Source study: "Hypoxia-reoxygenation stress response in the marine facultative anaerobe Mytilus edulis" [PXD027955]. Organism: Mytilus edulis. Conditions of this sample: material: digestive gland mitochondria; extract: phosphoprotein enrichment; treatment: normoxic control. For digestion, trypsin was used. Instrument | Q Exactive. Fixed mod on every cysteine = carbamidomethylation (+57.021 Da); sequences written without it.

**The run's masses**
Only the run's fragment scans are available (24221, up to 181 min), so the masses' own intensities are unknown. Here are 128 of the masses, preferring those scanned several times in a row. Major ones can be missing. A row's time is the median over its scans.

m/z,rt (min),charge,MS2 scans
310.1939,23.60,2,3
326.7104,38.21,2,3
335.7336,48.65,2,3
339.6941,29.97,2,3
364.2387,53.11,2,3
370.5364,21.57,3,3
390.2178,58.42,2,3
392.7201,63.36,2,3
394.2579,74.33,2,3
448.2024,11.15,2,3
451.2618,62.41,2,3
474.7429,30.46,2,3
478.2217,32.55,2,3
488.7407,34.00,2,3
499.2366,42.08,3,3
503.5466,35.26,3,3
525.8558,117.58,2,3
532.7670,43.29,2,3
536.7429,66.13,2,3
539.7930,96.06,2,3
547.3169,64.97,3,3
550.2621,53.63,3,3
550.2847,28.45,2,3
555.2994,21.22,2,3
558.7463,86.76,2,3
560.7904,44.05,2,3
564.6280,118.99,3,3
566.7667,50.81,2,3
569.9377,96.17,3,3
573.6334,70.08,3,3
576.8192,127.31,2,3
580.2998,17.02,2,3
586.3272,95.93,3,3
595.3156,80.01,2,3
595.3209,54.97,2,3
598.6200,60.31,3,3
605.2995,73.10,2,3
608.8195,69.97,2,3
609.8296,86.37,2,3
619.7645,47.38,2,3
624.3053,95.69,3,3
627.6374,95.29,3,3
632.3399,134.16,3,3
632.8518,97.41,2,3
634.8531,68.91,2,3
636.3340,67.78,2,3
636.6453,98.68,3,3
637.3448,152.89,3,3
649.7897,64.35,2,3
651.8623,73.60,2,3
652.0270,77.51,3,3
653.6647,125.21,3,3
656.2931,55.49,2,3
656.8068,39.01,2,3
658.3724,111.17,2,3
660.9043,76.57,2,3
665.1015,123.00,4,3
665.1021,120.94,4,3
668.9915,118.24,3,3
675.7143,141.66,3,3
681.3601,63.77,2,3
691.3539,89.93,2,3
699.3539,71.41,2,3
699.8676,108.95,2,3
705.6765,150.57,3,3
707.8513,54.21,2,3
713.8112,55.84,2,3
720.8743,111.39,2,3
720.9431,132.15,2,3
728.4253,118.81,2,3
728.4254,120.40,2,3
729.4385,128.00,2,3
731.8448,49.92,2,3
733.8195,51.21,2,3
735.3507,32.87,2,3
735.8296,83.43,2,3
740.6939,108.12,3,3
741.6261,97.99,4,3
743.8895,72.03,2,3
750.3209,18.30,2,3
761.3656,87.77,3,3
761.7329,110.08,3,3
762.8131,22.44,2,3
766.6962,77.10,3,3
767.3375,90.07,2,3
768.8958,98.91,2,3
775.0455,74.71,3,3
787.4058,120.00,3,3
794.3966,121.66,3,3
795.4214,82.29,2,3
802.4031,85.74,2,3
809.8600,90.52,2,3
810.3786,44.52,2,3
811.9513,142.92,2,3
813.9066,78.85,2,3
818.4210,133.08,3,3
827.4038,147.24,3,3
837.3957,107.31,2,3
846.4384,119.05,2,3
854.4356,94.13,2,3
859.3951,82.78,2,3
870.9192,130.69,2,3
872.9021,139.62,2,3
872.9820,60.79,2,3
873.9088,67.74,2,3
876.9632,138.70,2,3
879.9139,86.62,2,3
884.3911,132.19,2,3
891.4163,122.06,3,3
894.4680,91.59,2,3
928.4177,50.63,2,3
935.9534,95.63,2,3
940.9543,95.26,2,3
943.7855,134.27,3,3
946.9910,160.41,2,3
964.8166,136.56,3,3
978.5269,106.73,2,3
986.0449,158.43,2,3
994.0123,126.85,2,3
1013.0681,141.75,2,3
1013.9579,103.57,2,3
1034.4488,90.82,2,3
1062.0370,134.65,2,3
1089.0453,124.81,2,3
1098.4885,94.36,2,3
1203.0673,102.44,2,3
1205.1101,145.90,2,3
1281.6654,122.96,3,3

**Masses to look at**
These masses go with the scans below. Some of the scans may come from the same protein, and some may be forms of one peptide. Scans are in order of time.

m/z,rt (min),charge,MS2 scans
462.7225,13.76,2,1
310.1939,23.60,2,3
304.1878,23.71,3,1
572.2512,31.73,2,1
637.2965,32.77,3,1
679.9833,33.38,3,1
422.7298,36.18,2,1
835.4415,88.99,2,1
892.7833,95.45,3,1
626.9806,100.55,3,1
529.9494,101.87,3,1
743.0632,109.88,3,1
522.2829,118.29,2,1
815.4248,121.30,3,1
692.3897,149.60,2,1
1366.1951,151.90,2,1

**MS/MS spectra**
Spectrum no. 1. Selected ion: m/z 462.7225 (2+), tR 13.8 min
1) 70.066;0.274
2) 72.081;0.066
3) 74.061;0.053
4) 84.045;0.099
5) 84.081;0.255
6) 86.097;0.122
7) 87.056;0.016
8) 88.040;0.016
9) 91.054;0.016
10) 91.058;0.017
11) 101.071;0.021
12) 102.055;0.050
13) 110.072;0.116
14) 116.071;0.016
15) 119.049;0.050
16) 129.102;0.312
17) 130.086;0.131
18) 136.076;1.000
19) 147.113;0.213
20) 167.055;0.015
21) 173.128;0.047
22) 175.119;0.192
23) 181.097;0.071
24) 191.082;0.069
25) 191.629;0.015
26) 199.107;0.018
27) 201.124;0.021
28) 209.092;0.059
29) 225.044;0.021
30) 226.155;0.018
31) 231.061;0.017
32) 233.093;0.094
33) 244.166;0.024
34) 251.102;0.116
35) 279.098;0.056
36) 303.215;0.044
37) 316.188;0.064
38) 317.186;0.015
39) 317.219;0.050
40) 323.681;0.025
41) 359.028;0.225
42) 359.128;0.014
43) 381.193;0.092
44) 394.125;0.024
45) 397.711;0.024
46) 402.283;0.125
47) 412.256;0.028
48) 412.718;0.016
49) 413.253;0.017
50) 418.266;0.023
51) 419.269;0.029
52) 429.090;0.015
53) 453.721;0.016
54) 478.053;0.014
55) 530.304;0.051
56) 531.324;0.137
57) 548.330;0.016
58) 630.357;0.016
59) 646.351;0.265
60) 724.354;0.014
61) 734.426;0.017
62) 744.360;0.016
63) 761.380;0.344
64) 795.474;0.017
Top candidate: YDDEVKR, 0.99
From: NADH dehydrogenase [ubiquinone] iron-sulfur protein 3, mitochondrial (MEDL_313, A0A8S3PMQ7)
Interpreted peaks:
1) 70.066;0.274 <?>
2) 72.081;0.066 <imm. V>
3) 74.061;0.053 <?>
4) 84.045;0.099 <imm. E-H2O>
5) 84.081;0.255 <imm. K-NH3>
6) 86.097;0.122 <?>
7) 87.056;0.016 <?>
8) 88.040;0.016 <imm. D>
9) 91.054;0.016 <?>
10) 91.058;0.017 <?>
11) 101.071;0.021 <?>
12) 102.055;0.050 <imm. E>
13) 110.072;0.116 <?>
14) 116.071;0.016 <?>
15) 119.049;0.050 <?>
16) 129.102;0.312 <?>
17) 130.086;0.131 <?>
18) 136.076;1.000 <imm. Y>
19) 147.113;0.213 <?>
20) 167.055;0.015 <?>
21) 173.128;0.047 <?>
22) 175.119;0.192 <y1>
23) 181.097;0.071 <?>
24) 191.082;0.069 <?>
25) 191.629;0.015 <?>
26) 199.107;0.018 <?>
27) 201.124;0.021 <?>
28) 209.092;0.059 <?>
29) 225.044;0.021 <?>
30) 226.155;0.018 <?>
31) 231.061;0.017 <int DD>
32) 233.093;0.094 <?>
33) 244.166;0.024 <?>
34) 251.102;0.116 <a2>
35) 279.098;0.056 <b2>
36) 303.215;0.044 <y2>
37) 316.188;0.064 <?>
38) 317.186;0.015 <?>
39) 317.219;0.050 <?>
40) 323.681;0.025 <y5^2>
41) 359.028;0.225 <?>
42) 359.128;0.014 <?>
43) 381.193;0.092 <y6^2>
44) 394.125;0.024 <b3>
45) 397.711;0.024 <?>
46) 402.283;0.125 <y3>
47) 412.256;0.028 <?>
48) 412.718;0.016 <?>
49) 413.253;0.017 <?>
50) 418.266;0.023 <?>
51) 419.269;0.029 <?>
52) 429.090;0.015 <?>
53) 453.721;0.016 <parent-H2O^2>
54) 478.053;0.014 <?>
55) 530.304;0.051 <?>
56) 531.324;0.137 <y4>
57) 548.330;0.016 <?>
58) 630.357;0.016 <?>
59) 646.351;0.265 <y5>
60) 724.354;0.014 <?>
61) 734.426;0.017 <?>
62) 744.360;0.016 <y6-NH3>
63) 761.380;0.344 <y6>
64) 795.474;0.017 <?>

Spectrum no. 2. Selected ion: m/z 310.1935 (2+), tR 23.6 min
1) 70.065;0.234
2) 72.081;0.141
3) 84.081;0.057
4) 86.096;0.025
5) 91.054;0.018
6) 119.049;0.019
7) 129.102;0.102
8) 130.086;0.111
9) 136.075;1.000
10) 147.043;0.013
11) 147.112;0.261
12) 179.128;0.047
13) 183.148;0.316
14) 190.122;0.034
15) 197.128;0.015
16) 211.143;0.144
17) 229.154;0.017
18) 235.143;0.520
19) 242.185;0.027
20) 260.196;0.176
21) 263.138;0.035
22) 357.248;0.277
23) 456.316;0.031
Top candidate: none found

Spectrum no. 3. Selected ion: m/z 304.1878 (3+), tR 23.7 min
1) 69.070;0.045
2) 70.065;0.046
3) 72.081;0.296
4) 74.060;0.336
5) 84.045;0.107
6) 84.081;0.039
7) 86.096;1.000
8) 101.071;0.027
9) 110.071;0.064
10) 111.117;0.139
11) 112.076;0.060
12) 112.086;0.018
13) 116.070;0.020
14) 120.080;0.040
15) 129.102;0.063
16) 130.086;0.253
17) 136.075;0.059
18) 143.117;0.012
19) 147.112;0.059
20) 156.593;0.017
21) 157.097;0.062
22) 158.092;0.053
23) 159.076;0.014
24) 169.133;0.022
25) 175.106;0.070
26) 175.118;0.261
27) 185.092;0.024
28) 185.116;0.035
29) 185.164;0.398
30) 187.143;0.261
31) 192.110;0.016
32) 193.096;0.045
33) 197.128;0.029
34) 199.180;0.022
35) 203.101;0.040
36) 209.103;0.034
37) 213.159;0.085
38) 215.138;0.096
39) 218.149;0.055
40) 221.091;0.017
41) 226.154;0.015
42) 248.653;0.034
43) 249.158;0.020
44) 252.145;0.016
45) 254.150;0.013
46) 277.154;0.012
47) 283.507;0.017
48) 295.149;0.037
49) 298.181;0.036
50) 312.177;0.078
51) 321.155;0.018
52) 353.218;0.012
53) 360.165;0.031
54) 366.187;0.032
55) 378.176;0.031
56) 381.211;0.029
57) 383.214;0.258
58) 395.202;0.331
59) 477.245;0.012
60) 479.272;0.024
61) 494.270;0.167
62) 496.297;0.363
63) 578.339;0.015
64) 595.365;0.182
Top candidate: TTLVIAHR, 0.70; else TTIVIAHR, 0.30
These differ only by I and L, which have the same mass.
From: ABCB1 (MEDL_34698, A0A8S3SN35)
Interpreted peaks for the first candidate:
1) 69.070;0.045 <?>
2) 70.065;0.046 <?>
3) 72.081;0.296 <imm. V>
4) 74.060;0.336 <a1>
5) 84.045;0.107 <?>
6) 84.081;0.039 <?>
7) 86.096;1.000 <imm. L/I>
8) 101.071;0.027 <?>
9) 110.071;0.064 <imm. H>
10) 111.117;0.139 <?>
11) 112.076;0.060 <?>
12) 112.086;0.018 <imm. R-NH3>
13) 116.070;0.020 <?>
14) 120.080;0.040 <?>
15) 129.102;0.063 <?>
16) 130.086;0.253 <?>
17) 136.075;0.059 <?>
18) 143.117;0.012 <?>
19) 147.112;0.059 <?>
20) 156.593;0.017 <y2^2>
21) 157.097;0.062 <?>
22) 158.092;0.053 <y1-NH3>
23) 159.076;0.014 <?>
24) 169.133;0.022 <?>
25) 175.106;0.070 <a2>
26) 175.118;0.261 <y1>
27) 185.092;0.024 <b2-H2O>
28) 185.116;0.035 <?>
29) 185.164;0.398 <int LV-CO>
30) 187.143;0.261 <int TL-CO>
31) 192.110;0.016 <y3^2>
32) 193.096;0.045 <?>
33) 197.128;0.029 <int TL-H2O>
34) 199.180;0.022 <?>
35) 203.101;0.040 <b2>
36) 209.103;0.034 <int AH>
37) 213.159;0.085 <int LV>
38) 215.138;0.096 <int TL>
39) 218.149;0.055 <?>
40) 221.091;0.017 <?>
41) 226.154;0.015 <?>
42) 248.653;0.034 <y4^2>
43) 249.158;0.020 <?>
44) 252.145;0.016 <?>
45) 254.150;0.013 <?>
46) 277.154;0.012 <?>
47) 283.507;0.017 <?>
48) 295.149;0.037 <y2-NH3>
49) 298.181;0.036 <parent-H2O^3>
50) 312.177;0.078 <y2>
51) 321.155;0.018 <?>
52) 353.218;0.012 <?>
53) 360.165;0.031 <?>
54) 366.187;0.032 <y3-NH3>
55) 378.176;0.031 <?>
56) 381.211;0.029 <?>
57) 383.214;0.258 <y3>
58) 395.202;0.331 <?>
59) 477.245;0.012 <?>
60) 479.272;0.024 <y4-NH3>
61) 494.270;0.167 <?>
62) 496.297;0.363 <y4>
63) 578.339;0.015 <y5-NH3>
64) 595.365;0.182 <y5>

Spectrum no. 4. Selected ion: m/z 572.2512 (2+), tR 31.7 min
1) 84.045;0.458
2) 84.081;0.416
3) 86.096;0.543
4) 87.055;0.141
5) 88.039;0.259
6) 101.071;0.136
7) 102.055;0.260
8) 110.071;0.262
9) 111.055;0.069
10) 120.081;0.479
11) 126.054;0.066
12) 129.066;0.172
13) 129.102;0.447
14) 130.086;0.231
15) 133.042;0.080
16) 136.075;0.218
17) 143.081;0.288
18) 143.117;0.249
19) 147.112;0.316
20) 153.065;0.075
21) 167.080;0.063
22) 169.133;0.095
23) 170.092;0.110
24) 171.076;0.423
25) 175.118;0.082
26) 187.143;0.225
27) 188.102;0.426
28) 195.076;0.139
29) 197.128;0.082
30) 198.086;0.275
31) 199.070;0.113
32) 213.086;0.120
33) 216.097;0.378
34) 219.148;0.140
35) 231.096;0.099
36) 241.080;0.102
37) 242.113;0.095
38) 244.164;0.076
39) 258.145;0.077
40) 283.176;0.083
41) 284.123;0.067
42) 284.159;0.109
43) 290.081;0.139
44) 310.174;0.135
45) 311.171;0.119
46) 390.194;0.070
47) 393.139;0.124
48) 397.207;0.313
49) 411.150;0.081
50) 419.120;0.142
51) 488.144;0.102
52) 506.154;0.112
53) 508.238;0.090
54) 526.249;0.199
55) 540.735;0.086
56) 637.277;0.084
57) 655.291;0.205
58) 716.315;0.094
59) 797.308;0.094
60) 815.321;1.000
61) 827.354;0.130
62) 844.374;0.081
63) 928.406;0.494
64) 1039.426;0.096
Top candidate: NTICEESYK, 0.99
From: CERS5_6 (MEDL_16183, A0A8S3R086)
Interpreted peaks:
1) 84.045;0.458 <imm. E-H2O>
2) 84.081;0.416 <imm. K-NH3>
3) 86.096;0.543 <imm. L/I>
4) 87.055;0.141 <a1>
5) 88.039;0.259 <?>
6) 101.071;0.136 <?>
7) 102.055;0.260 <imm. E>
8) 110.071;0.262 <?>
9) 111.055;0.069 <?>
10) 120.081;0.479 <?>
11) 126.054;0.066 <?>
12) 129.066;0.172 <?>
13) 129.102;0.447 <y1-H2O>
14) 130.086;0.231 <y1-NH3>
15) 133.042;0.080 <imm. C(cam)>
16) 136.075;0.218 <imm. Y>
17) 143.081;0.288 <?>
18) 143.117;0.249 <?>
19) 147.112;0.316 <y1>
20) 153.065;0.075 <?>
21) 167.080;0.063 <?>
22) 169.133;0.095 <?>
23) 170.092;0.110 <?>
24) 171.076;0.423 <?>
25) 175.118;0.082 <?>
26) 187.143;0.225 <?>
27) 188.102;0.426 <a2>
28) 195.076;0.139 <?>
29) 197.128;0.082 <?>
30) 198.086;0.275 <b2-H2O>
31) 199.070;0.113 <b2-NH3>
32) 213.086;0.120 <?>
33) 216.097;0.378 <b2>
34) 219.148;0.140 <?>
35) 231.096;0.099 <?>
36) 241.080;0.102 <?>
37) 242.113;0.095 <?>
38) 244.164;0.076 <?>
39) 258.145;0.077 <?>
40) 283.176;0.083 <?>
41) 284.123;0.067 <?>
42) 284.159;0.109 <?>
43) 290.081;0.139 <int CE>
44) 310.174;0.135 <y2>
45) 311.171;0.119 <b3-H2O>
46) 390.194;0.070 <?>
47) 393.139;0.124 <?>
48) 397.207;0.313 <y3>
49) 411.150;0.081 <?>
50) 419.120;0.142 <int CEE>
51) 488.144;0.102 <?>
52) 506.154;0.112 <int CEES>
53) 508.238;0.090 <y4-H2O>
54) 526.249;0.199 <y4>
55) 540.735;0.086 <?>
56) 637.277;0.084 <y5-H2O>
57) 655.291;0.205 <y5>
58) 716.315;0.094 <?>
59) 797.308;0.094 <y6-H2O>
60) 815.321;1.000 <y6>
61) 827.354;0.130 <?>
62) 844.374;0.081 <?>
63) 928.406;0.494 <y7>
64) 1039.426;0.096 <?>

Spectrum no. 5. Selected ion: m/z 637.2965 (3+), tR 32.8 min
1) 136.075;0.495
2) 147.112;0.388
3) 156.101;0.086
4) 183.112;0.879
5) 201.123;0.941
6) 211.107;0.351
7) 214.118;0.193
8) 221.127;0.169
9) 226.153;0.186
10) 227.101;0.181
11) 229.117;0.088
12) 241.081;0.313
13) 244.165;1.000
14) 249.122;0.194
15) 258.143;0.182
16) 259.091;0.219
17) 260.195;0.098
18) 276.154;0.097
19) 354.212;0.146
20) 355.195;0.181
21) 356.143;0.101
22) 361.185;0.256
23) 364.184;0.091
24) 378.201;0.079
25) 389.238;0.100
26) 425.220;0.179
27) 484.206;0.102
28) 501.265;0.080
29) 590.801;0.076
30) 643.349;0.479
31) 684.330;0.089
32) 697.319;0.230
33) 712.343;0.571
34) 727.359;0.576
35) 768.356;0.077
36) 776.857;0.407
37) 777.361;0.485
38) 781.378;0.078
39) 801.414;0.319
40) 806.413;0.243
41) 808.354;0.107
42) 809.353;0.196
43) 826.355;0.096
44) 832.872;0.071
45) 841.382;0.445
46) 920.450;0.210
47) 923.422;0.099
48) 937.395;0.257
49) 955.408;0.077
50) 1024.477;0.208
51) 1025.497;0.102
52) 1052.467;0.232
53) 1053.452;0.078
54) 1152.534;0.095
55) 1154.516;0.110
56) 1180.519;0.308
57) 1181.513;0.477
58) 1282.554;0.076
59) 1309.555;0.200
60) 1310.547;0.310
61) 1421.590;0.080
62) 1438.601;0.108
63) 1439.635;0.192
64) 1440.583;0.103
Top candidate: EVEEGGERPAEPEEQPK, 0.99
From: NADH dehydrogenase [ubiquinone] iron-sulfur protein 3, mitochondrial (MEDL_313, A0A8S3PMQ7)
Interpreted peaks:
1) 136.075;0.495 <?>
2) 147.112;0.388 <y1>
3) 156.101;0.086 <?>
4) 183.112;0.879 <?>
5) 201.123;0.941 <a2>
6) 211.107;0.351 <b2-H2O>
7) 214.118;0.193 <?>
8) 221.127;0.169 <?>
9) 226.153;0.186 <y2-H2O>
10) 227.101;0.181 <?>
11) 229.117;0.088 <b2>
12) 241.081;0.313 <?>
13) 244.165;1.000 <y2>
14) 249.122;0.194 <?>
15) 258.143;0.182 <?>
16) 259.091;0.219 <?>
17) 260.195;0.098 <?>
18) 276.154;0.097 <?>
19) 354.212;0.146 <y3-H2O>
20) 355.195;0.181 <y3-NH3>
21) 356.143;0.101 <int EPE>
22) 361.185;0.256 <?>
23) 364.184;0.091 <y6^2>
24) 378.201;0.079 <?>
25) 389.238;0.100 <?>
26) 425.220;0.179 <?>
27) 484.206;0.102 <?>
28) 501.265;0.080 <y4>
29) 590.801;0.076 <y10^2>
30) 643.349;0.479 <?>
31) 684.330;0.089 <?>
32) 697.319;0.230 <?>
33) 712.343;0.571 <y13^2>
34) 727.359;0.576 <y6>
35) 768.356;0.077 <y14-NH3^2>
36) 776.857;0.407 <y14^2>
37) 777.361;0.485 <y14^2 isotope>
38) 781.378;0.078 <?>
39) 801.414;0.319 <?>
40) 806.413;0.243 <?>
41) 808.354;0.107 <?>
42) 809.353;0.196 <?>
43) 826.355;0.096 <?>
44) 832.872;0.071 <y15-NH3^2>
45) 841.382;0.445 <y15^2>
46) 920.450;0.210 <?>
47) 923.422;0.099 <?>
48) 937.395;0.257 <?>
49) 955.408;0.077 <?>
50) 1024.477;0.208 <?>
51) 1025.497;0.102 <?>
52) 1052.467;0.232 <?>
53) 1053.452;0.078 <?>
54) 1152.534;0.095 <?>
55) 1154.516;0.110 <?>
56) 1180.519;0.308 <?>
57) 1181.513;0.477 <?>
58) 1282.554;0.076 <?>
59) 1309.555;0.200 <?>
60) 1310.547;0.310 <?>
61) 1421.590;0.080 <?>
62) 1438.601;0.108 <?>
63) 1439.635;0.192 <?>
64) 1440.583;0.103 <?>

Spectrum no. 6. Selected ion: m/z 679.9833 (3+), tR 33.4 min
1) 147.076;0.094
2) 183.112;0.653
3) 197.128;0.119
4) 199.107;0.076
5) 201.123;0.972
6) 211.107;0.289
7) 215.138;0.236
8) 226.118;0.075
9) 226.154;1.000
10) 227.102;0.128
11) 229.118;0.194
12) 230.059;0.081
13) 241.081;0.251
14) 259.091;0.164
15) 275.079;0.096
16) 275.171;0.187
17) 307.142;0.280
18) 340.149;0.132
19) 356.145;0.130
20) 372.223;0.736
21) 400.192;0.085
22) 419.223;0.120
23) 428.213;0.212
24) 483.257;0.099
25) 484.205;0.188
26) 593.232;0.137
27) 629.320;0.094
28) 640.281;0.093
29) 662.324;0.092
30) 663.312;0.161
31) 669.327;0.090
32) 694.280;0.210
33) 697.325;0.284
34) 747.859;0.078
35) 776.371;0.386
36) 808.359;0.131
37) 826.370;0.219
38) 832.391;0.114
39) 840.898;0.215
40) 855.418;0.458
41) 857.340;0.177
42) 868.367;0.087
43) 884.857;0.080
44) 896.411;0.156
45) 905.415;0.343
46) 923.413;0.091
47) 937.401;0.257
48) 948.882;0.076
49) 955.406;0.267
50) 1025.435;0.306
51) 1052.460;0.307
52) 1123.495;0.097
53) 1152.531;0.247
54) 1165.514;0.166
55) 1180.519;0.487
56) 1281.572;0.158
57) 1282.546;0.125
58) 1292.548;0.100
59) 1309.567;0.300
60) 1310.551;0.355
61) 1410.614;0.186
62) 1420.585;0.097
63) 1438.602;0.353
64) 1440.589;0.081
Relative to scan 5, the neutral mass is about 128.06 Da heavier. Shared peaks include scan 5's b2. Shifted by that mass, divided by the ion's charge: scan 5's y1 to 275.171 (y2 here), y2 to 372.223 (y3 here), y4 to 629.320 (y5 here), y6 to 855.418 (y7 here), y6^2 to 428.213 (y7^2 here).
Top candidate: EVEEGGERPAEPEEQPKQ, 0.99
From: NADH dehydrogenase [ubiquinone] iron-sulfur protein 3, mitochondrial (MEDL_313, A0A8S3PMQ7)
Interpreted peaks:
1) 147.076;0.094 <y1>
2) 183.112;0.653 <?>
3) 197.128;0.119 <?>
4) 199.107;0.076 <?>
5) 201.123;0.972 <a2>
6) 211.107;0.289 <b2-H2O>
7) 215.138;0.236 <?>
8) 226.118;0.075 <?>
9) 226.154;1.000 <?>
10) 227.102;0.128 <?>
11) 229.118;0.194 <b2>
12) 230.059;0.081 <?>
13) 241.081;0.251 <?>
14) 259.091;0.164 <?>
15) 275.079;0.096 <?>
16) 275.171;0.187 <y2>
17) 307.142;0.280 <?>
18) 340.149;0.132 <b3-H2O>
19) 356.145;0.130 <int EPE>
20) 372.223;0.736 <y3>
21) 400.192;0.085 <int GGER>
22) 419.223;0.120 <?>
23) 428.213;0.212 <y7^2>
24) 483.257;0.099 <y4-NH3>
25) 484.205;0.188 <int PEEQ>
26) 593.232;0.137 <?>
27) 629.320;0.094 <y5>
28) 640.281;0.093 <?>
29) 662.324;0.092 <?>
30) 663.312;0.161 <?>
31) 669.327;0.090 <?>
32) 694.280;0.210 <?>
33) 697.325;0.284 <?>
34) 747.859;0.078 <y13^2>
35) 776.371;0.386 <y14^2>
36) 808.359;0.131 <?>
37) 826.370;0.219 <?>
38) 832.391;0.114 <?>
39) 840.898;0.215 <y15^2>
40) 855.418;0.458 <y7>
41) 857.340;0.177 <?>
42) 868.367;0.087 <?>
43) 884.857;0.080 <?>
44) 896.411;0.156 <y16-H2O^2>
45) 905.415;0.343 <y16^2>
46) 923.413;0.091 <?>
47) 937.401;0.257 <?>
48) 948.882;0.076 <?>
49) 955.406;0.267 <?>
50) 1025.435;0.306 <?>
51) 1052.460;0.307 <?>
52) 1123.495;0.097 <?>
53) 1152.531;0.247 <?>
54) 1165.514;0.166 <b11-H2O>
55) 1180.519;0.487 <?>
56) 1281.572;0.158 <?>
57) 1282.546;0.125 <?>
58) 1292.548;0.100 <?>
59) 1309.567;0.300 <?>
60) 1310.551;0.355 <?>
61) 1410.614;0.186 <?>
62) 1420.585;0.097 <?>
63) 1438.602;0.353 <?>
64) 1440.589;0.081 <?>

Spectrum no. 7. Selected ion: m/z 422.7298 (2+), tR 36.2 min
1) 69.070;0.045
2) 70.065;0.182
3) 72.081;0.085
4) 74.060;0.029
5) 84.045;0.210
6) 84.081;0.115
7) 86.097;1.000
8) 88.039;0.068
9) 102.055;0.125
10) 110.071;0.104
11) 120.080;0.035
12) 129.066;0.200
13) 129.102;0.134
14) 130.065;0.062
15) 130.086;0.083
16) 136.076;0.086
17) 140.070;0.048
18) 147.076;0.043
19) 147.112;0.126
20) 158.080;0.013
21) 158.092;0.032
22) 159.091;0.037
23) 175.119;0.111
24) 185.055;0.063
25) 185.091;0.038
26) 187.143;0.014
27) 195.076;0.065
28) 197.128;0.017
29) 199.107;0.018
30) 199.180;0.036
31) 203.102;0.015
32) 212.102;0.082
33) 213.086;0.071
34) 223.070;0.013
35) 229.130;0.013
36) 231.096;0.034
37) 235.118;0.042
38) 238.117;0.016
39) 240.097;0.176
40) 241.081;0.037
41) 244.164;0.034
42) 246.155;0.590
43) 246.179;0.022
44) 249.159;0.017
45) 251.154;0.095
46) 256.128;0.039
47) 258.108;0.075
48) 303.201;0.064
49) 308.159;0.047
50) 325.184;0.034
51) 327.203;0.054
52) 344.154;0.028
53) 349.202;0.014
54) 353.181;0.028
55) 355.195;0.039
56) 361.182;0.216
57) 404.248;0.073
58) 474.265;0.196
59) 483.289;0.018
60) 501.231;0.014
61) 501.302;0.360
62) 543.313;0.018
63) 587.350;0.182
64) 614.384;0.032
Top candidate: EQIIDAR, 0.85; else none of these, 0.15
Interpreted peaks:
1) 69.070;0.045 <?>
2) 70.065;0.182 <?>
3) 72.081;0.085 <?>
4) 74.060;0.029 <?>
5) 84.045;0.210 <imm. E-H2O>
6) 84.081;0.115 <?>
7) 86.097;1.000 <imm. L/I>
8) 88.039;0.068 <imm. D>
9) 102.055;0.125 <a1>
10) 110.071;0.104 <?>
11) 120.080;0.035 <?>
12) 129.066;0.200 <?>
13) 129.102;0.134 <?>
14) 130.065;0.062 <?>
15) 130.086;0.083 <?>
16) 136.076;0.086 <?>
17) 140.070;0.048 <?>
18) 147.076;0.043 <?>
19) 147.112;0.126 <?>
20) 158.080;0.013 <?>
21) 158.092;0.032 <y1-NH3>
22) 159.091;0.037 <?>
23) 175.119;0.111 <y1>
24) 185.055;0.063 <?>
25) 185.091;0.038 <?>
26) 187.143;0.014 <?>
27) 195.076;0.065 <?>
28) 197.128;0.017 <?>
29) 199.107;0.018 <?>
30) 199.180;0.036 <?>
31) 203.102;0.015 <?>
32) 212.102;0.082 <?>
33) 213.086;0.071 <?>
34) 223.070;0.013 <?>
35) 229.130;0.013 <y2-NH3>
36) 231.096;0.034 <?>
37) 235.118;0.042 <?>
38) 238.117;0.016 <?>
39) 240.097;0.176 <b2-H2O>
40) 241.081;0.037 <b2-NH3>
41) 244.164;0.034 <?>
42) 246.155;0.590 <y2>
43) 246.179;0.022 <?>
44) 249.159;0.017 <?>
45) 251.154;0.095 <?>
46) 256.128;0.039 <?>
47) 258.108;0.075 <b2>
48) 303.201;0.064 <?>
49) 308.159;0.047 <?>
50) 325.184;0.034 <?>
51) 327.203;0.054 <?>
52) 344.154;0.028 <y3-NH3>
53) 349.202;0.014 <y6-H2O^2>
54) 353.181;0.028 <b3-H2O>
55) 355.195;0.039 <?>
56) 361.182;0.216 <y3>
57) 404.248;0.073 <?>
58) 474.265;0.196 <y4>
59) 483.289;0.018 <?>
60) 501.231;0.014 <?>
61) 501.302;0.360 <?>
62) 543.313;0.018 <?>
63) 587.350;0.182 <y5>
64) 614.384;0.032 <?>

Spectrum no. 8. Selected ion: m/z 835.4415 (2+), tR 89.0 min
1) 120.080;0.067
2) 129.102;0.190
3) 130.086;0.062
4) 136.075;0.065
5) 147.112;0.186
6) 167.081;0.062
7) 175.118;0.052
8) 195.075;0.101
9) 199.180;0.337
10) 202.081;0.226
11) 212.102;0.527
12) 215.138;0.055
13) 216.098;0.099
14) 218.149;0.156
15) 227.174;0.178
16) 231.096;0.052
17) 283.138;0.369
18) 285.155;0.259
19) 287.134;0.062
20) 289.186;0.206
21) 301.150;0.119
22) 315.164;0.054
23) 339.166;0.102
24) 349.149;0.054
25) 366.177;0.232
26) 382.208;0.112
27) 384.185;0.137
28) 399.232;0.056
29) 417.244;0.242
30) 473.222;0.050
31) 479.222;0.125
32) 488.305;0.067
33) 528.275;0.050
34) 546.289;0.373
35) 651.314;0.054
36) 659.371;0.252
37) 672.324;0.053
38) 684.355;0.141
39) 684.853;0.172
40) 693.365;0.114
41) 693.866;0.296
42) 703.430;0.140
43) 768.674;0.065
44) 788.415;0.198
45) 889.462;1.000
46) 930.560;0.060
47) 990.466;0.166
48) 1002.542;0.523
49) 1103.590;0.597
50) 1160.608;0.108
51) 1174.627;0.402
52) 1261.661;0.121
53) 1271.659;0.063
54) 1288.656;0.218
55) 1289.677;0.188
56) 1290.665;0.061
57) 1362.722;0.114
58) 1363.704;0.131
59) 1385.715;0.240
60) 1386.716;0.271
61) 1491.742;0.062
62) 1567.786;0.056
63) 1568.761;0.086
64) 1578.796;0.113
Top candidate: LGNPNATITEIEQAAK, 0.99
From: ABCB1 (MEDL_34698, A0A8S3SN35)
Interpreted peaks:
1) 120.080;0.067 <?>
2) 129.102;0.190 <y1-H2O>
3) 130.086;0.062 <y1-NH3>
4) 136.075;0.065 <?>
5) 147.112;0.186 <y1>
6) 167.081;0.062 <?>
7) 175.118;0.052 <?>
8) 195.075;0.101 <?>
9) 199.180;0.337 <?>
10) 202.081;0.226 <?>
11) 212.102;0.527 <int NP>
12) 215.138;0.055 <int TI>
13) 216.098;0.099 <?>
14) 218.149;0.156 <y2>
15) 227.174;0.178 <?>
16) 231.096;0.052 <int TE>
17) 283.138;0.369 <int PNA>
18) 285.155;0.259 <b3>
19) 287.134;0.062 <int NAT>
20) 289.186;0.206 <y3>
21) 301.150;0.119 <?>
22) 315.164;0.054 <?>
23) 339.166;0.102 <?>
24) 349.149;0.054 <?>
25) 366.177;0.232 <?>
26) 382.208;0.112 <b4>
27) 384.185;0.137 <int PNAT>
28) 399.232;0.056 <y4-H2O>
29) 417.244;0.242 <y4>
30) 473.222;0.050 <int TEIE>
31) 479.222;0.125 <b5-NH3>
32) 488.305;0.067 <?>
33) 528.275;0.050 <y5-H2O>
34) 546.289;0.373 <y5>
35) 651.314;0.054 <b7-NH3>
36) 659.371;0.252 <y6>
37) 672.324;0.053 <?>
38) 684.355;0.141 <y13-H2O^2>
39) 684.853;0.172 <y13-NH3^2>
40) 693.365;0.114 <y13^2>
41) 693.866;0.296 <?>
42) 703.430;0.140 <?>
43) 768.674;0.065 <?>
44) 788.415;0.198 <y7>
45) 889.462;1.000 <y8>
46) 930.560;0.060 <?>
47) 990.466;0.166 <?>
48) 1002.542;0.523 <y9>
49) 1103.590;0.597 <y10>
50) 1160.608;0.108 <?>
51) 1174.627;0.402 <y11>
52) 1261.661;0.121 <?>
53) 1271.659;0.063 <?>
54) 1288.656;0.218 <?>
55) 1289.677;0.188 <?>
56) 1290.665;0.061 <?>
57) 1362.722;0.114 <?>
58) 1363.704;0.131 <?>
59) 1385.715;0.240 <y13>
60) 1386.716;0.271 <y13 isotope>
61) 1491.742;0.062 <?>
62) 1567.786;0.056 <?>
63) 1568.761;0.086 <?>
64) 1578.796;0.113 <?>

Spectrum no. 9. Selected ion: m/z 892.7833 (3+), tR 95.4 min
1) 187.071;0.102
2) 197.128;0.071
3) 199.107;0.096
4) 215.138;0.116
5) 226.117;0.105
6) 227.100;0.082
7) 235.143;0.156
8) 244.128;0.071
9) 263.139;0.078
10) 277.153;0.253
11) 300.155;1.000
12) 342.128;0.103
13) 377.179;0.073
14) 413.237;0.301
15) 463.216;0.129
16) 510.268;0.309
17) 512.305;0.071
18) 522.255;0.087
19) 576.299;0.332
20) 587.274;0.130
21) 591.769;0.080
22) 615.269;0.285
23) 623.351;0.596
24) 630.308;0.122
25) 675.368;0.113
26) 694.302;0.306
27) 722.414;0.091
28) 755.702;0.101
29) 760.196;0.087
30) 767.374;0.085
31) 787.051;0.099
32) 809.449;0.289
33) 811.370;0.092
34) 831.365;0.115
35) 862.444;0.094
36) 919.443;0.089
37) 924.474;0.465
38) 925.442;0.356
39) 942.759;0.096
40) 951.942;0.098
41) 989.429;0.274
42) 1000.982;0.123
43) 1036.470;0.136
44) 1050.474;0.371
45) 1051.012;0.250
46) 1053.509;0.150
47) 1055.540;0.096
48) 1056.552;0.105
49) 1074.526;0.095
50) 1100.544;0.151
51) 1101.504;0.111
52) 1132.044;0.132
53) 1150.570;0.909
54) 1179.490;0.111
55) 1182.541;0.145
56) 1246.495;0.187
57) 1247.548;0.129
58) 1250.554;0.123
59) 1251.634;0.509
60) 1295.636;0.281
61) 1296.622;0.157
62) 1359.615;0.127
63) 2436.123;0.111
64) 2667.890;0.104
Top candidate: ADIIYVVDKGEIIEQGTHGDLM(ox)DK at M+1, 0.90
From: ABCB1 (MEDL_34698, A0A8S3SN35)
Interpreted peaks:
1) 187.071;0.102 <b2>
2) 197.128;0.071 <?>
3) 199.107;0.096 <?>
4) 215.138;0.116 <?>
5) 226.117;0.105 <?>
6) 227.100;0.082 <?>
7) 235.143;0.156 <?>
8) 244.128;0.071 <y2-H2O>
9) 263.139;0.078 <?>
10) 277.153;0.253 <?>
11) 300.155;1.000 <b3>
12) 342.128;0.103 <?>
13) 377.179;0.073 <?>
14) 413.237;0.301 <b4>
15) 463.216;0.129 <?>
16) 510.268;0.309 <?>
17) 512.305;0.071 <?>
18) 522.255;0.087 <y4>
19) 576.299;0.332 <b5>
20) 587.274;0.130 <?>
21) 591.769;0.080 <?>
22) 615.269;0.285 <?>
23) 623.351;0.596 <?>
24) 630.308;0.122 <y6-CH4SO>
25) 675.368;0.113 <b6>
26) 694.302;0.306 <y6>
27) 722.414;0.091 <?>
28) 755.702;0.101 <?>
29) 760.196;0.087 <?>
30) 767.374;0.085 <?>
31) 787.051;0.099 <?>
32) 809.449;0.289 <?>
33) 811.370;0.092 <?>
34) 831.365;0.115 <y7>
35) 862.444;0.094 <?>
36) 919.443;0.089 <?>
37) 924.474;0.465 <?>
38) 925.442;0.356 <?>
39) 942.759;0.096 <?>
40) 951.942;0.098 <?>
41) 989.429;0.274 <y9>
42) 1000.982;0.123 <y18^2>
43) 1036.470;0.136 <?>
44) 1050.474;0.371 <?>
45) 1051.012;0.250 <?>
46) 1053.509;0.150 <?>
47) 1055.540;0.096 <?>
48) 1056.552;0.105 <b10-H2O>
49) 1074.526;0.095 <?>
50) 1100.544;0.151 <?>
51) 1101.504;0.111 <?>
52) 1132.044;0.132 <y20^2>
53) 1150.570;0.909 <?>
54) 1179.490;0.111 <?>
55) 1182.541;0.145 <y11-CH4SO>
56) 1246.495;0.187 <?>
57) 1247.548;0.129 <?>
58) 1250.554;0.123 <?>
59) 1251.634;0.509 <?>
60) 1295.636;0.281 <?>
61) 1296.622;0.157 <?>
62) 1359.615;0.127 <y12>
63) 2436.123;0.111 <?>
64) 2667.890;0.104 <?>

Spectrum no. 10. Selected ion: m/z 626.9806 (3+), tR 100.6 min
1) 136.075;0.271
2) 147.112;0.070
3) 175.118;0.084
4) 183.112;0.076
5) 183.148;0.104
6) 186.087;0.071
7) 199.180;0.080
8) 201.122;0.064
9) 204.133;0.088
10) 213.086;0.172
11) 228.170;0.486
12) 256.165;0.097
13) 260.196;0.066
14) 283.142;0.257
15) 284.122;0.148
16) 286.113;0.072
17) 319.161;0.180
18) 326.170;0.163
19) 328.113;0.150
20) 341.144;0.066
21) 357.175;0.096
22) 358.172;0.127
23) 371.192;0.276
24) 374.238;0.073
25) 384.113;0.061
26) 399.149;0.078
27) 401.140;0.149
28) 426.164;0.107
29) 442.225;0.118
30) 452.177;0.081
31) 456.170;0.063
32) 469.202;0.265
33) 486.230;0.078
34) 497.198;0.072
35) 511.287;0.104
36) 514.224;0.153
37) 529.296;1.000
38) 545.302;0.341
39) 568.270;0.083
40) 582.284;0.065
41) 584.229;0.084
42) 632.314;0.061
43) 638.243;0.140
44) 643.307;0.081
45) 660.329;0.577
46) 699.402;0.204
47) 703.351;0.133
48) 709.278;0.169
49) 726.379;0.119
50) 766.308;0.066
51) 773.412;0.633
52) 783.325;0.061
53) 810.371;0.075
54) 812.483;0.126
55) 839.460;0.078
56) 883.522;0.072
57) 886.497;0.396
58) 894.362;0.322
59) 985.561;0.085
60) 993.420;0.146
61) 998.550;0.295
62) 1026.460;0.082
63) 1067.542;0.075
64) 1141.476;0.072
Top candidate: FYDPDAGQVLLDGNNIK, 0.99
From: ABCB1 (MEDL_34698, A0A8S3SN35)
Interpreted peaks:
1) 136.075;0.271 <imm. Y>
2) 147.112;0.070 <y1>
3) 175.118;0.084 <?>
4) 183.112;0.076 <?>
5) 183.148;0.104 <?>
6) 186.087;0.071 <?>
7) 199.180;0.080 <?>
8) 201.122;0.064 <?>
9) 204.133;0.088 <?>
10) 213.086;0.172 <?>
11) 228.170;0.486 <?>
12) 256.165;0.097 <?>
13) 260.196;0.066 <y2>
14) 283.142;0.257 <a2>
15) 284.122;0.148 <int PDA>
16) 286.113;0.072 <int GNN>
17) 319.161;0.180 <?>
18) 326.170;0.163 <?>
19) 328.113;0.150 <int DPD>
20) 341.144;0.066 <int PDAG>
21) 357.175;0.096 <?>
22) 358.172;0.127 <?>
23) 371.192;0.276 <?>
24) 374.238;0.073 <y3>
25) 384.113;0.061 <?>
26) 399.149;0.078 <int DPDA>
27) 401.140;0.149 <int DGNN>
28) 426.164;0.107 <b3>
29) 442.225;0.118 <?>
30) 452.177;0.081 <?>
31) 456.170;0.063 <?>
32) 469.202;0.265 <int PDAGQ>
33) 486.230;0.078 <?>
34) 497.198;0.072 <?>
35) 511.287;0.104 <?>
36) 514.224;0.153 <?>
37) 529.296;1.000 <?>
38) 545.302;0.341 <y5>
39) 568.270;0.083 <int PDAGQV>
40) 582.284;0.065 <?>
41) 584.229;0.084 <?>
42) 632.314;0.061 <?>
43) 638.243;0.140 <b5>
44) 643.307;0.081 <y6-NH3>
45) 660.329;0.577 <y6>
46) 699.402;0.204 <?>
47) 703.351;0.133 <?>
48) 709.278;0.169 <b6>
49) 726.379;0.119 <?>
50) 766.308;0.066 <b7>
51) 773.412;0.633 <y7>
52) 783.325;0.061 <?>
53) 810.371;0.075 <?>
54) 812.483;0.126 <?>
55) 839.460;0.078 <?>
56) 883.522;0.072 <?>
57) 886.497;0.396 <y8>
58) 894.362;0.322 <b8>
59) 985.561;0.085 <y9>
60) 993.420;0.146 <b9>
61) 998.550;0.295 <?>
62) 1026.460;0.082 <?>
63) 1067.542;0.075 <?>
64) 1141.476;0.072 <?>

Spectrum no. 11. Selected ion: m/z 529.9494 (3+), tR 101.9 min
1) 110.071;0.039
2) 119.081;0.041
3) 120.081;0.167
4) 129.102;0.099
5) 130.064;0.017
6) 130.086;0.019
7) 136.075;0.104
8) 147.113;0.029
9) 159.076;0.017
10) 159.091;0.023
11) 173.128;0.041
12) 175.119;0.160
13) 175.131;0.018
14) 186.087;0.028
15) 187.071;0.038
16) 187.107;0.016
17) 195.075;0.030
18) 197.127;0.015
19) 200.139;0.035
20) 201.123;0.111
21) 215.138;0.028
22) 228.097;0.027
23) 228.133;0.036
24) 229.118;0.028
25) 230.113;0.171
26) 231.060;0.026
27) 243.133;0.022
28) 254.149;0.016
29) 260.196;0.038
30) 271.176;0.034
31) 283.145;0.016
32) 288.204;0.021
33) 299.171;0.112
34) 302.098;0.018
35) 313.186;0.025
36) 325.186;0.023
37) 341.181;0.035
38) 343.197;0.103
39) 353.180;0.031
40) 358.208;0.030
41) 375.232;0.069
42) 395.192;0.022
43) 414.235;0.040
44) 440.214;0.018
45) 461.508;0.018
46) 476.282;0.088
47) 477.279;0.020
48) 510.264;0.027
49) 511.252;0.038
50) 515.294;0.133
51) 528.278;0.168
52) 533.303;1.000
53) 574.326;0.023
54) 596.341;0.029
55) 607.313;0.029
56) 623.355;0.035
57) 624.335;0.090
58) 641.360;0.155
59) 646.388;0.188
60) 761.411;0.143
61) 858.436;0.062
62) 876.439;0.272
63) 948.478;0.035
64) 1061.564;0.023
Top candidate: TQLANLADDIGTSIR, 0.99
From: Integrin beta (MEDL_40100, A0A8S3T154)
Interpreted peaks:
1) 110.071;0.039 <?>
2) 119.081;0.041 <?>
3) 120.081;0.167 <?>
4) 129.102;0.099 <?>
5) 130.064;0.017 <?>
6) 130.086;0.019 <?>
7) 136.075;0.104 <?>
8) 147.113;0.029 <?>
9) 159.076;0.017 <int GT>
10) 159.091;0.023 <?>
11) 173.128;0.041 <int SI-CO>
12) 175.119;0.160 <y1>
13) 175.131;0.018 <?>
14) 186.087;0.028 <int AN>
15) 187.071;0.038 <int AD>
16) 187.107;0.016 <?>
17) 195.075;0.030 <?>
18) 197.127;0.015 <?>
19) 200.139;0.035 <int NL-CO>
20) 201.123;0.111 <int SI>
21) 215.138;0.028 <?>
22) 228.097;0.027 <?>
23) 228.133;0.036 <int NL>
24) 229.118;0.028 <int DI>
25) 230.113;0.171 <b2>
26) 231.060;0.026 <int DD>
27) 243.133;0.022 <?>
28) 254.149;0.016 <?>
29) 260.196;0.038 <?>
30) 271.176;0.034 <y2-NH3>
31) 283.145;0.016 <?>
32) 288.204;0.021 <y2>
33) 299.171;0.112 <int LAN>
34) 302.098;0.018 <int ADD>
35) 313.186;0.025 <int QLA>
36) 325.186;0.023 <b3-H2O>
37) 341.181;0.035 <?>
38) 343.197;0.103 <b3>
39) 353.180;0.031 <?>
40) 358.208;0.030 <y3-NH3>
41) 375.232;0.069 <y3>
42) 395.192;0.022 <?>
43) 414.235;0.040 <b4>
44) 440.214;0.018 <?>
45) 461.508;0.018 <?>
46) 476.282;0.088 <y4>
47) 477.279;0.020 <?>
48) 510.264;0.027 <b5-H2O>
49) 511.252;0.038 <b5-NH3>
50) 515.294;0.133 <y5-H2O>
51) 528.278;0.168 <b5>
52) 533.303;1.000 <y5>
53) 574.326;0.023 <?>
54) 596.341;0.029 <?>
55) 607.313;0.029 <?>
56) 623.355;0.035 <b6-H2O>
57) 624.335;0.090 <b6-NH3>
58) 641.360;0.155 <b6>
59) 646.388;0.188 <y6>
60) 761.411;0.143 <y7>
61) 858.436;0.062 <y8-H2O>
62) 876.439;0.272 <y8>
63) 948.478;0.035 <?>
64) 1061.564;0.023 <?>

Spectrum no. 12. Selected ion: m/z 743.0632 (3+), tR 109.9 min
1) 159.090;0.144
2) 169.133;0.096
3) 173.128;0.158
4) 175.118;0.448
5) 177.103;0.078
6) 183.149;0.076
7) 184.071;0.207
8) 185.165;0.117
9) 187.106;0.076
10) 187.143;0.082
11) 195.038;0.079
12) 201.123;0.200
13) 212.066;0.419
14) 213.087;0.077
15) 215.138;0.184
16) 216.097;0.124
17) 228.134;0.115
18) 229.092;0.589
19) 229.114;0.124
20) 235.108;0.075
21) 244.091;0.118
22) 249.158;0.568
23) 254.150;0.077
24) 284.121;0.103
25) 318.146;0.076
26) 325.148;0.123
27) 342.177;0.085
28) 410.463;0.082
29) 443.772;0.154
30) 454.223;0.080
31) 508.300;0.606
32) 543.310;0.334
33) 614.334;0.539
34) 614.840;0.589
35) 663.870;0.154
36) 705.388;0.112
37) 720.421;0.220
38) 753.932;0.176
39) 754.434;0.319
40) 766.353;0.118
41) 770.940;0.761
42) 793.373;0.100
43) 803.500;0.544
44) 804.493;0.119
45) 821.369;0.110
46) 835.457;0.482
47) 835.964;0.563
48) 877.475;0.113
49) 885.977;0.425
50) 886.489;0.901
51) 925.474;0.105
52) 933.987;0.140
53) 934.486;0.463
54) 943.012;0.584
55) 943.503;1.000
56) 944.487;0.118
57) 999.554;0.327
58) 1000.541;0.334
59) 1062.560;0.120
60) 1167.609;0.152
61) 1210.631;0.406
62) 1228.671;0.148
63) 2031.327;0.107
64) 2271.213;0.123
Top candidate: NNLNTETLVPDELRSELIR at M+1, 0.99
From: RAPGEF2 (MEDL_36298, A0A8S3SMP0)
Interpreted peaks:
1) 159.090;0.144 <?>
2) 169.133;0.096 <?>
3) 173.128;0.158 <?>
4) 175.118;0.448 <y1>
5) 177.103;0.078 <?>
6) 183.149;0.076 <?>
7) 184.071;0.207 <?>
8) 185.165;0.117 <?>
9) 187.106;0.076 <?>
10) 187.143;0.082 <int TL-CO>
11) 195.038;0.079 <?>
12) 201.123;0.200 <?>
13) 212.066;0.419 <b2-NH3>
14) 213.087;0.077 <int PD>
15) 215.138;0.184 <int TL>
16) 216.097;0.124 <int NT>
17) 228.134;0.115 <int NL>
18) 229.092;0.589 <b2>
19) 229.114;0.124 <?>
20) 235.108;0.075 <?>
21) 244.091;0.118 <?>
22) 249.158;0.568 <?>
23) 254.150;0.077 <?>
24) 284.121;0.103 <?>
25) 318.146;0.076 <?>
26) 325.148;0.123 <b3-NH3>
27) 342.177;0.085 <b3>
28) 410.463;0.082 <?>
29) 443.772;0.154 <y7^2>
30) 454.223;0.080 <?>
31) 508.300;0.606 <y8^2>
32) 543.310;0.334 <?>
33) 614.334;0.539 <y10^2>
34) 614.840;0.589 <y10^2 isotope>
35) 663.870;0.154 <y11^2>
36) 705.388;0.112 <?>
37) 720.421;0.220 <y12^2>
38) 753.932;0.176 <?>
39) 754.434;0.319 <?>
40) 766.353;0.118 <?>
41) 770.940;0.761 <y13^2>
42) 793.373;0.100 <?>
43) 803.500;0.544 <?>
44) 804.493;0.119 <?>
45) 821.369;0.110 <?>
46) 835.457;0.482 <y14^2>
47) 835.964;0.563 <y14^2 isotope>
48) 877.475;0.113 <y15-NH3^2>
49) 885.977;0.425 <y15^2>
50) 886.489;0.901 <?>
51) 925.474;0.105 <?>
52) 933.987;0.140 <y16-H2O^2>
53) 934.486;0.463 <y16-NH3^2>
54) 943.012;0.584 <y16^2>
55) 943.503;1.000 <?>
56) 944.487;0.118 <?>
57) 999.554;0.327 <y17^2>
58) 1000.541;0.334 <?>
59) 1062.560;0.120 <?>
60) 1167.609;0.152 <?>
61) 1210.631;0.406 <y10-NH3>
62) 1228.671;0.148 <?>
63) 2031.327;0.107 <?>
64) 2271.213;0.123 <?>

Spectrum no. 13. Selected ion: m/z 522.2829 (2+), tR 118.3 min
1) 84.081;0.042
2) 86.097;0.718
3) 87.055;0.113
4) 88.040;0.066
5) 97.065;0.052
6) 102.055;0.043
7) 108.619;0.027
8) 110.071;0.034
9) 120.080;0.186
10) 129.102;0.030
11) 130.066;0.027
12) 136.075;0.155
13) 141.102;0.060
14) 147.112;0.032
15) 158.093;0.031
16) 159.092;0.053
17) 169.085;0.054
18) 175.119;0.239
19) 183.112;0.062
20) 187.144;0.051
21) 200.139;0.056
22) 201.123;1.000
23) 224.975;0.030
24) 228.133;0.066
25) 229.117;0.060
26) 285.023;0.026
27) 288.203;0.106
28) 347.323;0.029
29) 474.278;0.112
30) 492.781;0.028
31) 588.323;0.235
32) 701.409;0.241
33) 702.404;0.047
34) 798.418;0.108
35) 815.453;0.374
Top candidate: DLNLNWLR, 0.95; else DLNINWLR, 0.05
These differ only by I and L, which have the same mass.
From: ABCB1 (MEDL_34698, A0A8S3SN35)
Interpreted peaks for the first candidate:
1) 84.081;0.042 <?>
2) 86.097;0.718 <imm. L/I>
3) 87.055;0.113 <imm. N>
4) 88.040;0.066 <a1>
5) 97.065;0.052 <?>
6) 102.055;0.043 <?>
7) 108.619;0.027 <?>
8) 110.071;0.034 <?>
9) 120.080;0.186 <?>
10) 129.102;0.030 <?>
11) 130.066;0.027 <?>
12) 136.075;0.155 <?>
13) 141.102;0.060 <?>
14) 147.112;0.032 <?>
15) 158.093;0.031 <y1-NH3>
16) 159.092;0.053 <imm. W>
17) 169.085;0.054 <?>
18) 175.119;0.239 <y1>
19) 183.112;0.062 <?>
20) 187.144;0.051 <?>
21) 200.139;0.056 <int LN-CO>
22) 201.123;1.000 <a2>
23) 224.975;0.030 <?>
24) 228.133;0.066 <int LN>
25) 229.117;0.060 <b2>
26) 285.023;0.026 <?>
27) 288.203;0.106 <y2>
28) 347.323;0.029 <?>
29) 474.278;0.112 <y3>
30) 492.781;0.028 <?>
31) 588.323;0.235 <y4>
32) 701.409;0.241 <y5>
33) 702.404;0.047 <?>
34) 798.418;0.108 <y6-NH3>
35) 815.453;0.374 <y6>

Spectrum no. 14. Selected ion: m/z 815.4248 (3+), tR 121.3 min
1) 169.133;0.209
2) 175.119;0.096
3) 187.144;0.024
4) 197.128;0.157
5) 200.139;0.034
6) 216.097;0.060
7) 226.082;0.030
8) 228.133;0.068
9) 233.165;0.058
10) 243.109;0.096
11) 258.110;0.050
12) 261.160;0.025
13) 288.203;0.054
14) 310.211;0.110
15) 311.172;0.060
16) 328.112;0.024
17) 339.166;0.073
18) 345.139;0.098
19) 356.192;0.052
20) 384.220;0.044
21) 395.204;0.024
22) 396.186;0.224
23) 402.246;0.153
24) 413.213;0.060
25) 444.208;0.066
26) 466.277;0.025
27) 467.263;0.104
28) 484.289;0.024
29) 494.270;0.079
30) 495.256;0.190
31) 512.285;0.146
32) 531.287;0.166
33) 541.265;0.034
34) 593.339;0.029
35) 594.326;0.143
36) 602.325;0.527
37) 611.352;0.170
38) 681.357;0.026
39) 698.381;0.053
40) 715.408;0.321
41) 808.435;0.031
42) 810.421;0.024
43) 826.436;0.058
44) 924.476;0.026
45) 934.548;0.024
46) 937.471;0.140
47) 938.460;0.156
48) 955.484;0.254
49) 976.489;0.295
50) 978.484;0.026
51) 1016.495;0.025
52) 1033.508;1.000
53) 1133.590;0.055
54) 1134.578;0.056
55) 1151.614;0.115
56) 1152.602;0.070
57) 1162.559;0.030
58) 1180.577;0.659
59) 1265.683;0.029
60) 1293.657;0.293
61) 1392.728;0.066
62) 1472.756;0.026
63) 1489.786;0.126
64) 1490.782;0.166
Top candidate: QNIGVVSQEPVLFGCTIAENIR, 0.99
From: ABCB1 (MEDL_34698, A0A8S3SN35)
Interpreted peaks:
1) 169.133;0.209 <int PV-CO>
2) 175.119;0.096 <y1>
3) 187.144;0.024 <?>
4) 197.128;0.157 <int PV>
5) 200.139;0.034 <int NI-CO>
6) 216.097;0.060 <int SQ>
7) 226.082;0.030 <b2-NH3>
8) 228.133;0.068 <int NI>
9) 233.165;0.058 <int LF-CO>
10) 243.109;0.096 <b2>
11) 258.110;0.050 <int QE>
12) 261.160;0.025 <int LF>
13) 288.203;0.054 <y2>
14) 310.211;0.110 <int PVL>
15) 311.172;0.060 <?>
16) 328.112;0.024 <?>
17) 339.166;0.073 <b3-NH3>
18) 345.139;0.098 <int SQE>
19) 356.192;0.052 <b3>
20) 384.220;0.044 <int NIGV>
21) 395.204;0.024 <b4-H2O>
22) 396.186;0.224 <b4-NH3>
23) 402.246;0.153 <y3>
24) 413.213;0.060 <b4>
25) 444.208;0.066 <int VSQE>
26) 466.277;0.025 <?>
27) 467.263;0.104 <?>
28) 484.289;0.024 <a5>
29) 494.270;0.079 <b5-H2O>
30) 495.256;0.190 <b5-NH3>
31) 512.285;0.146 <b5>
32) 531.287;0.166 <y4>
33) 541.265;0.034 <?>
34) 593.339;0.029 <b6-H2O>
35) 594.326;0.143 <b6-NH3>
36) 602.325;0.527 <y5>
37) 611.352;0.170 <b6>
38) 681.357;0.026 <b7-NH3>
39) 698.381;0.053 <b7>
40) 715.408;0.321 <y6>
41) 808.435;0.031 <b8-H2O>
42) 810.421;0.024 <?>
43) 826.436;0.058 <b8>
44) 924.476;0.026 <?>
45) 934.548;0.024 <?>
46) 937.471;0.140 <b9-H2O>
47) 938.460;0.156 <b9-NH3>
48) 955.484;0.254 <b9>
49) 976.489;0.295 <y8>
50) 978.484;0.026 <?>
51) 1016.495;0.025 <?>
52) 1033.508;1.000 <y9>
53) 1133.590;0.055 <b11-H2O>
54) 1134.578;0.056 <b11-NH3>
55) 1151.614;0.115 <b11>
56) 1152.602;0.070 <?>
57) 1162.559;0.030 <y10-H2O>
58) 1180.577;0.659 <y10>
59) 1265.683;0.029 <?>
60) 1293.657;0.293 <y11>
61) 1392.728;0.066 <y12>
62) 1472.756;0.026 <y13-NH3>
63) 1489.786;0.126 <y13>
64) 1490.782;0.166 <y13 isotope>

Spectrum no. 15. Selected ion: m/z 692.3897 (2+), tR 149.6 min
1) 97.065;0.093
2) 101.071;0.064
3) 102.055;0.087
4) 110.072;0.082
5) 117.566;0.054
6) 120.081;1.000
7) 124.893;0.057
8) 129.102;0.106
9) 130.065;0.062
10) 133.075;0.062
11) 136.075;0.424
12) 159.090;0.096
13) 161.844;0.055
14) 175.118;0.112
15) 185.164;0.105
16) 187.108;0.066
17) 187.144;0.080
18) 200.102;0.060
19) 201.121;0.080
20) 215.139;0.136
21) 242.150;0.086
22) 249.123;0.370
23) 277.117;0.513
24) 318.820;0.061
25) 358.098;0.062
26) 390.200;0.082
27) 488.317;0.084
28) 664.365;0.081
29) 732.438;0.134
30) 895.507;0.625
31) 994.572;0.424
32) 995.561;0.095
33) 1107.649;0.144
Top candidate: FEIVYMLLSLR, 0.99
From: NADH dehydrogenase [ubiquinone] iron-sulfur protein 3, mitochondrial (MEDL_313, A0A8S3PMQ7)
Interpreted peaks:
1) 97.065;0.093 <?>
2) 101.071;0.064 <?>
3) 102.055;0.087 <imm. E>
4) 110.072;0.082 <?>
5) 117.566;0.054 <?>
6) 120.081;1.000 <imm. F>
7) 124.893;0.057 <?>
8) 129.102;0.106 <?>
9) 130.065;0.062 <?>
10) 133.075;0.062 <?>
11) 136.075;0.424 <imm. Y>
12) 159.090;0.096 <?>
13) 161.844;0.055 <?>
14) 175.118;0.112 <y1>
15) 185.164;0.105 <?>
16) 187.108;0.066 <?>
17) 187.144;0.080 <?>
18) 200.102;0.060 <?>
19) 201.121;0.080 <int LS>
20) 215.139;0.136 <?>
21) 242.150;0.086 <?>
22) 249.123;0.370 <a2>
23) 277.117;0.513 <b2>
24) 318.820;0.061 <?>
25) 358.098;0.062 <?>
26) 390.200;0.082 <b3>
27) 488.317;0.084 <y4>
28) 664.365;0.081 <?>
29) 732.438;0.134 <y6>
30) 895.507;0.625 <y7>
31) 994.572;0.424 <y8>
32) 995.561;0.095 <?>
33) 1107.649;0.144 <y9>

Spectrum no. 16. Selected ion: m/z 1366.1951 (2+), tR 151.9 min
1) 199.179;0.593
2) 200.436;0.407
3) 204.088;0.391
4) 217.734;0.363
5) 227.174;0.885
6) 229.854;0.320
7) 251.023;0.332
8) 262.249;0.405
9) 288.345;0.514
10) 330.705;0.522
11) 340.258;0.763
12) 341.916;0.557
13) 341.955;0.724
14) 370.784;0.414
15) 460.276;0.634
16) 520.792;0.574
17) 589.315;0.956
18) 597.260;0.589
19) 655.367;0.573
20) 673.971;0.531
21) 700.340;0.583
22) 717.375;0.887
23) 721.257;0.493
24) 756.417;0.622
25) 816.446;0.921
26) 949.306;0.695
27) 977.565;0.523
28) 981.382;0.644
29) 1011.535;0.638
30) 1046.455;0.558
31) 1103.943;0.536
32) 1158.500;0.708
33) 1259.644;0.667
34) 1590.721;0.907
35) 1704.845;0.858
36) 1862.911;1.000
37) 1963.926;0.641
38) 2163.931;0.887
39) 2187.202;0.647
Top candidate: not identified

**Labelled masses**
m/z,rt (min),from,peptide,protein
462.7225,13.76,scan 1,YDDEVKR,"NADH dehydrogenase [ubiquinone] iron-sulfur protein 3, mitochondrial (A0A8S3PMQ7)"
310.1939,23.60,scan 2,no label,-
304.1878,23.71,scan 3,TTLVIAHR (I or L uncertain),ABCB1 (A0A8S3SN35)
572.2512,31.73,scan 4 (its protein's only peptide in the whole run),NTICEESYK,CERS5_6 (A0A8S3R086) (rests on one peptide)
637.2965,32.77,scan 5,EVEEGGERPAEPEEQPK,"NADH dehydrogenase [ubiquinone] iron-sulfur protein 3, mitochondrial (A0A8S3PMQ7)"
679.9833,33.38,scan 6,EVEEGGERPAEPEEQPKQ,"NADH dehydrogenase [ubiquinone] iron-sulfur protein 3, mitochondrial (A0A8S3PMQ7)"
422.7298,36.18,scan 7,EQIIDAR,-
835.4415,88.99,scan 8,LGNPNATITEIEQAAK,ABCB1 (A0A8S3SN35)
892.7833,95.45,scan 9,ADIIYVVDKGEIIEQGTHGDLM(ox)DK at M+1,ABCB1 (A0A8S3SN35)
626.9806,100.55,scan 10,FYDPDAGQVLLDGNNIK,ABCB1 (A0A8S3SN35)
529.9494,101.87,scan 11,TQLANLADDIGTSIR,Integrin beta (A0A8S3T154)
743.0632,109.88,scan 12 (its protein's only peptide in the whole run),NNLNTETLVPDELRSELIR at M+1,RAPGEF2 (A0A8S3SMP0) (rests on one peptide)
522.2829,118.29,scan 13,DLNLNWLR,ABCB1 (A0A8S3SN35)
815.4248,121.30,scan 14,QNIGVVSQEPVLFGCTIAENIR,ABCB1 (A0A8S3SN35)
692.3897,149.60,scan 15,FEIVYMLLSLR,"NADH dehydrogenase [ubiquinone] iron-sulfur protein 3, mitochondrial (A0A8S3PMQ7)"
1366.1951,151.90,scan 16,no label,-

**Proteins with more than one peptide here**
- Scans 1, 5, 6 and 15: 4 peptides of NADH dehydrogenase [ubiquinone] iron-sulfur protein 3, mitochondrial (MEDL_313, A0A8S3PMQ7). These scans cover residues 127-137, 213-219 and 248-265 of its 265 residues.
- Scans 3, 8, 9, 10, 13 and 14: 6 peptides of ABCB1 (MEDL_34698, A0A8S3SN35). These scans cover residues 258-320, 396-403 and 410-433 of its 1102 residues.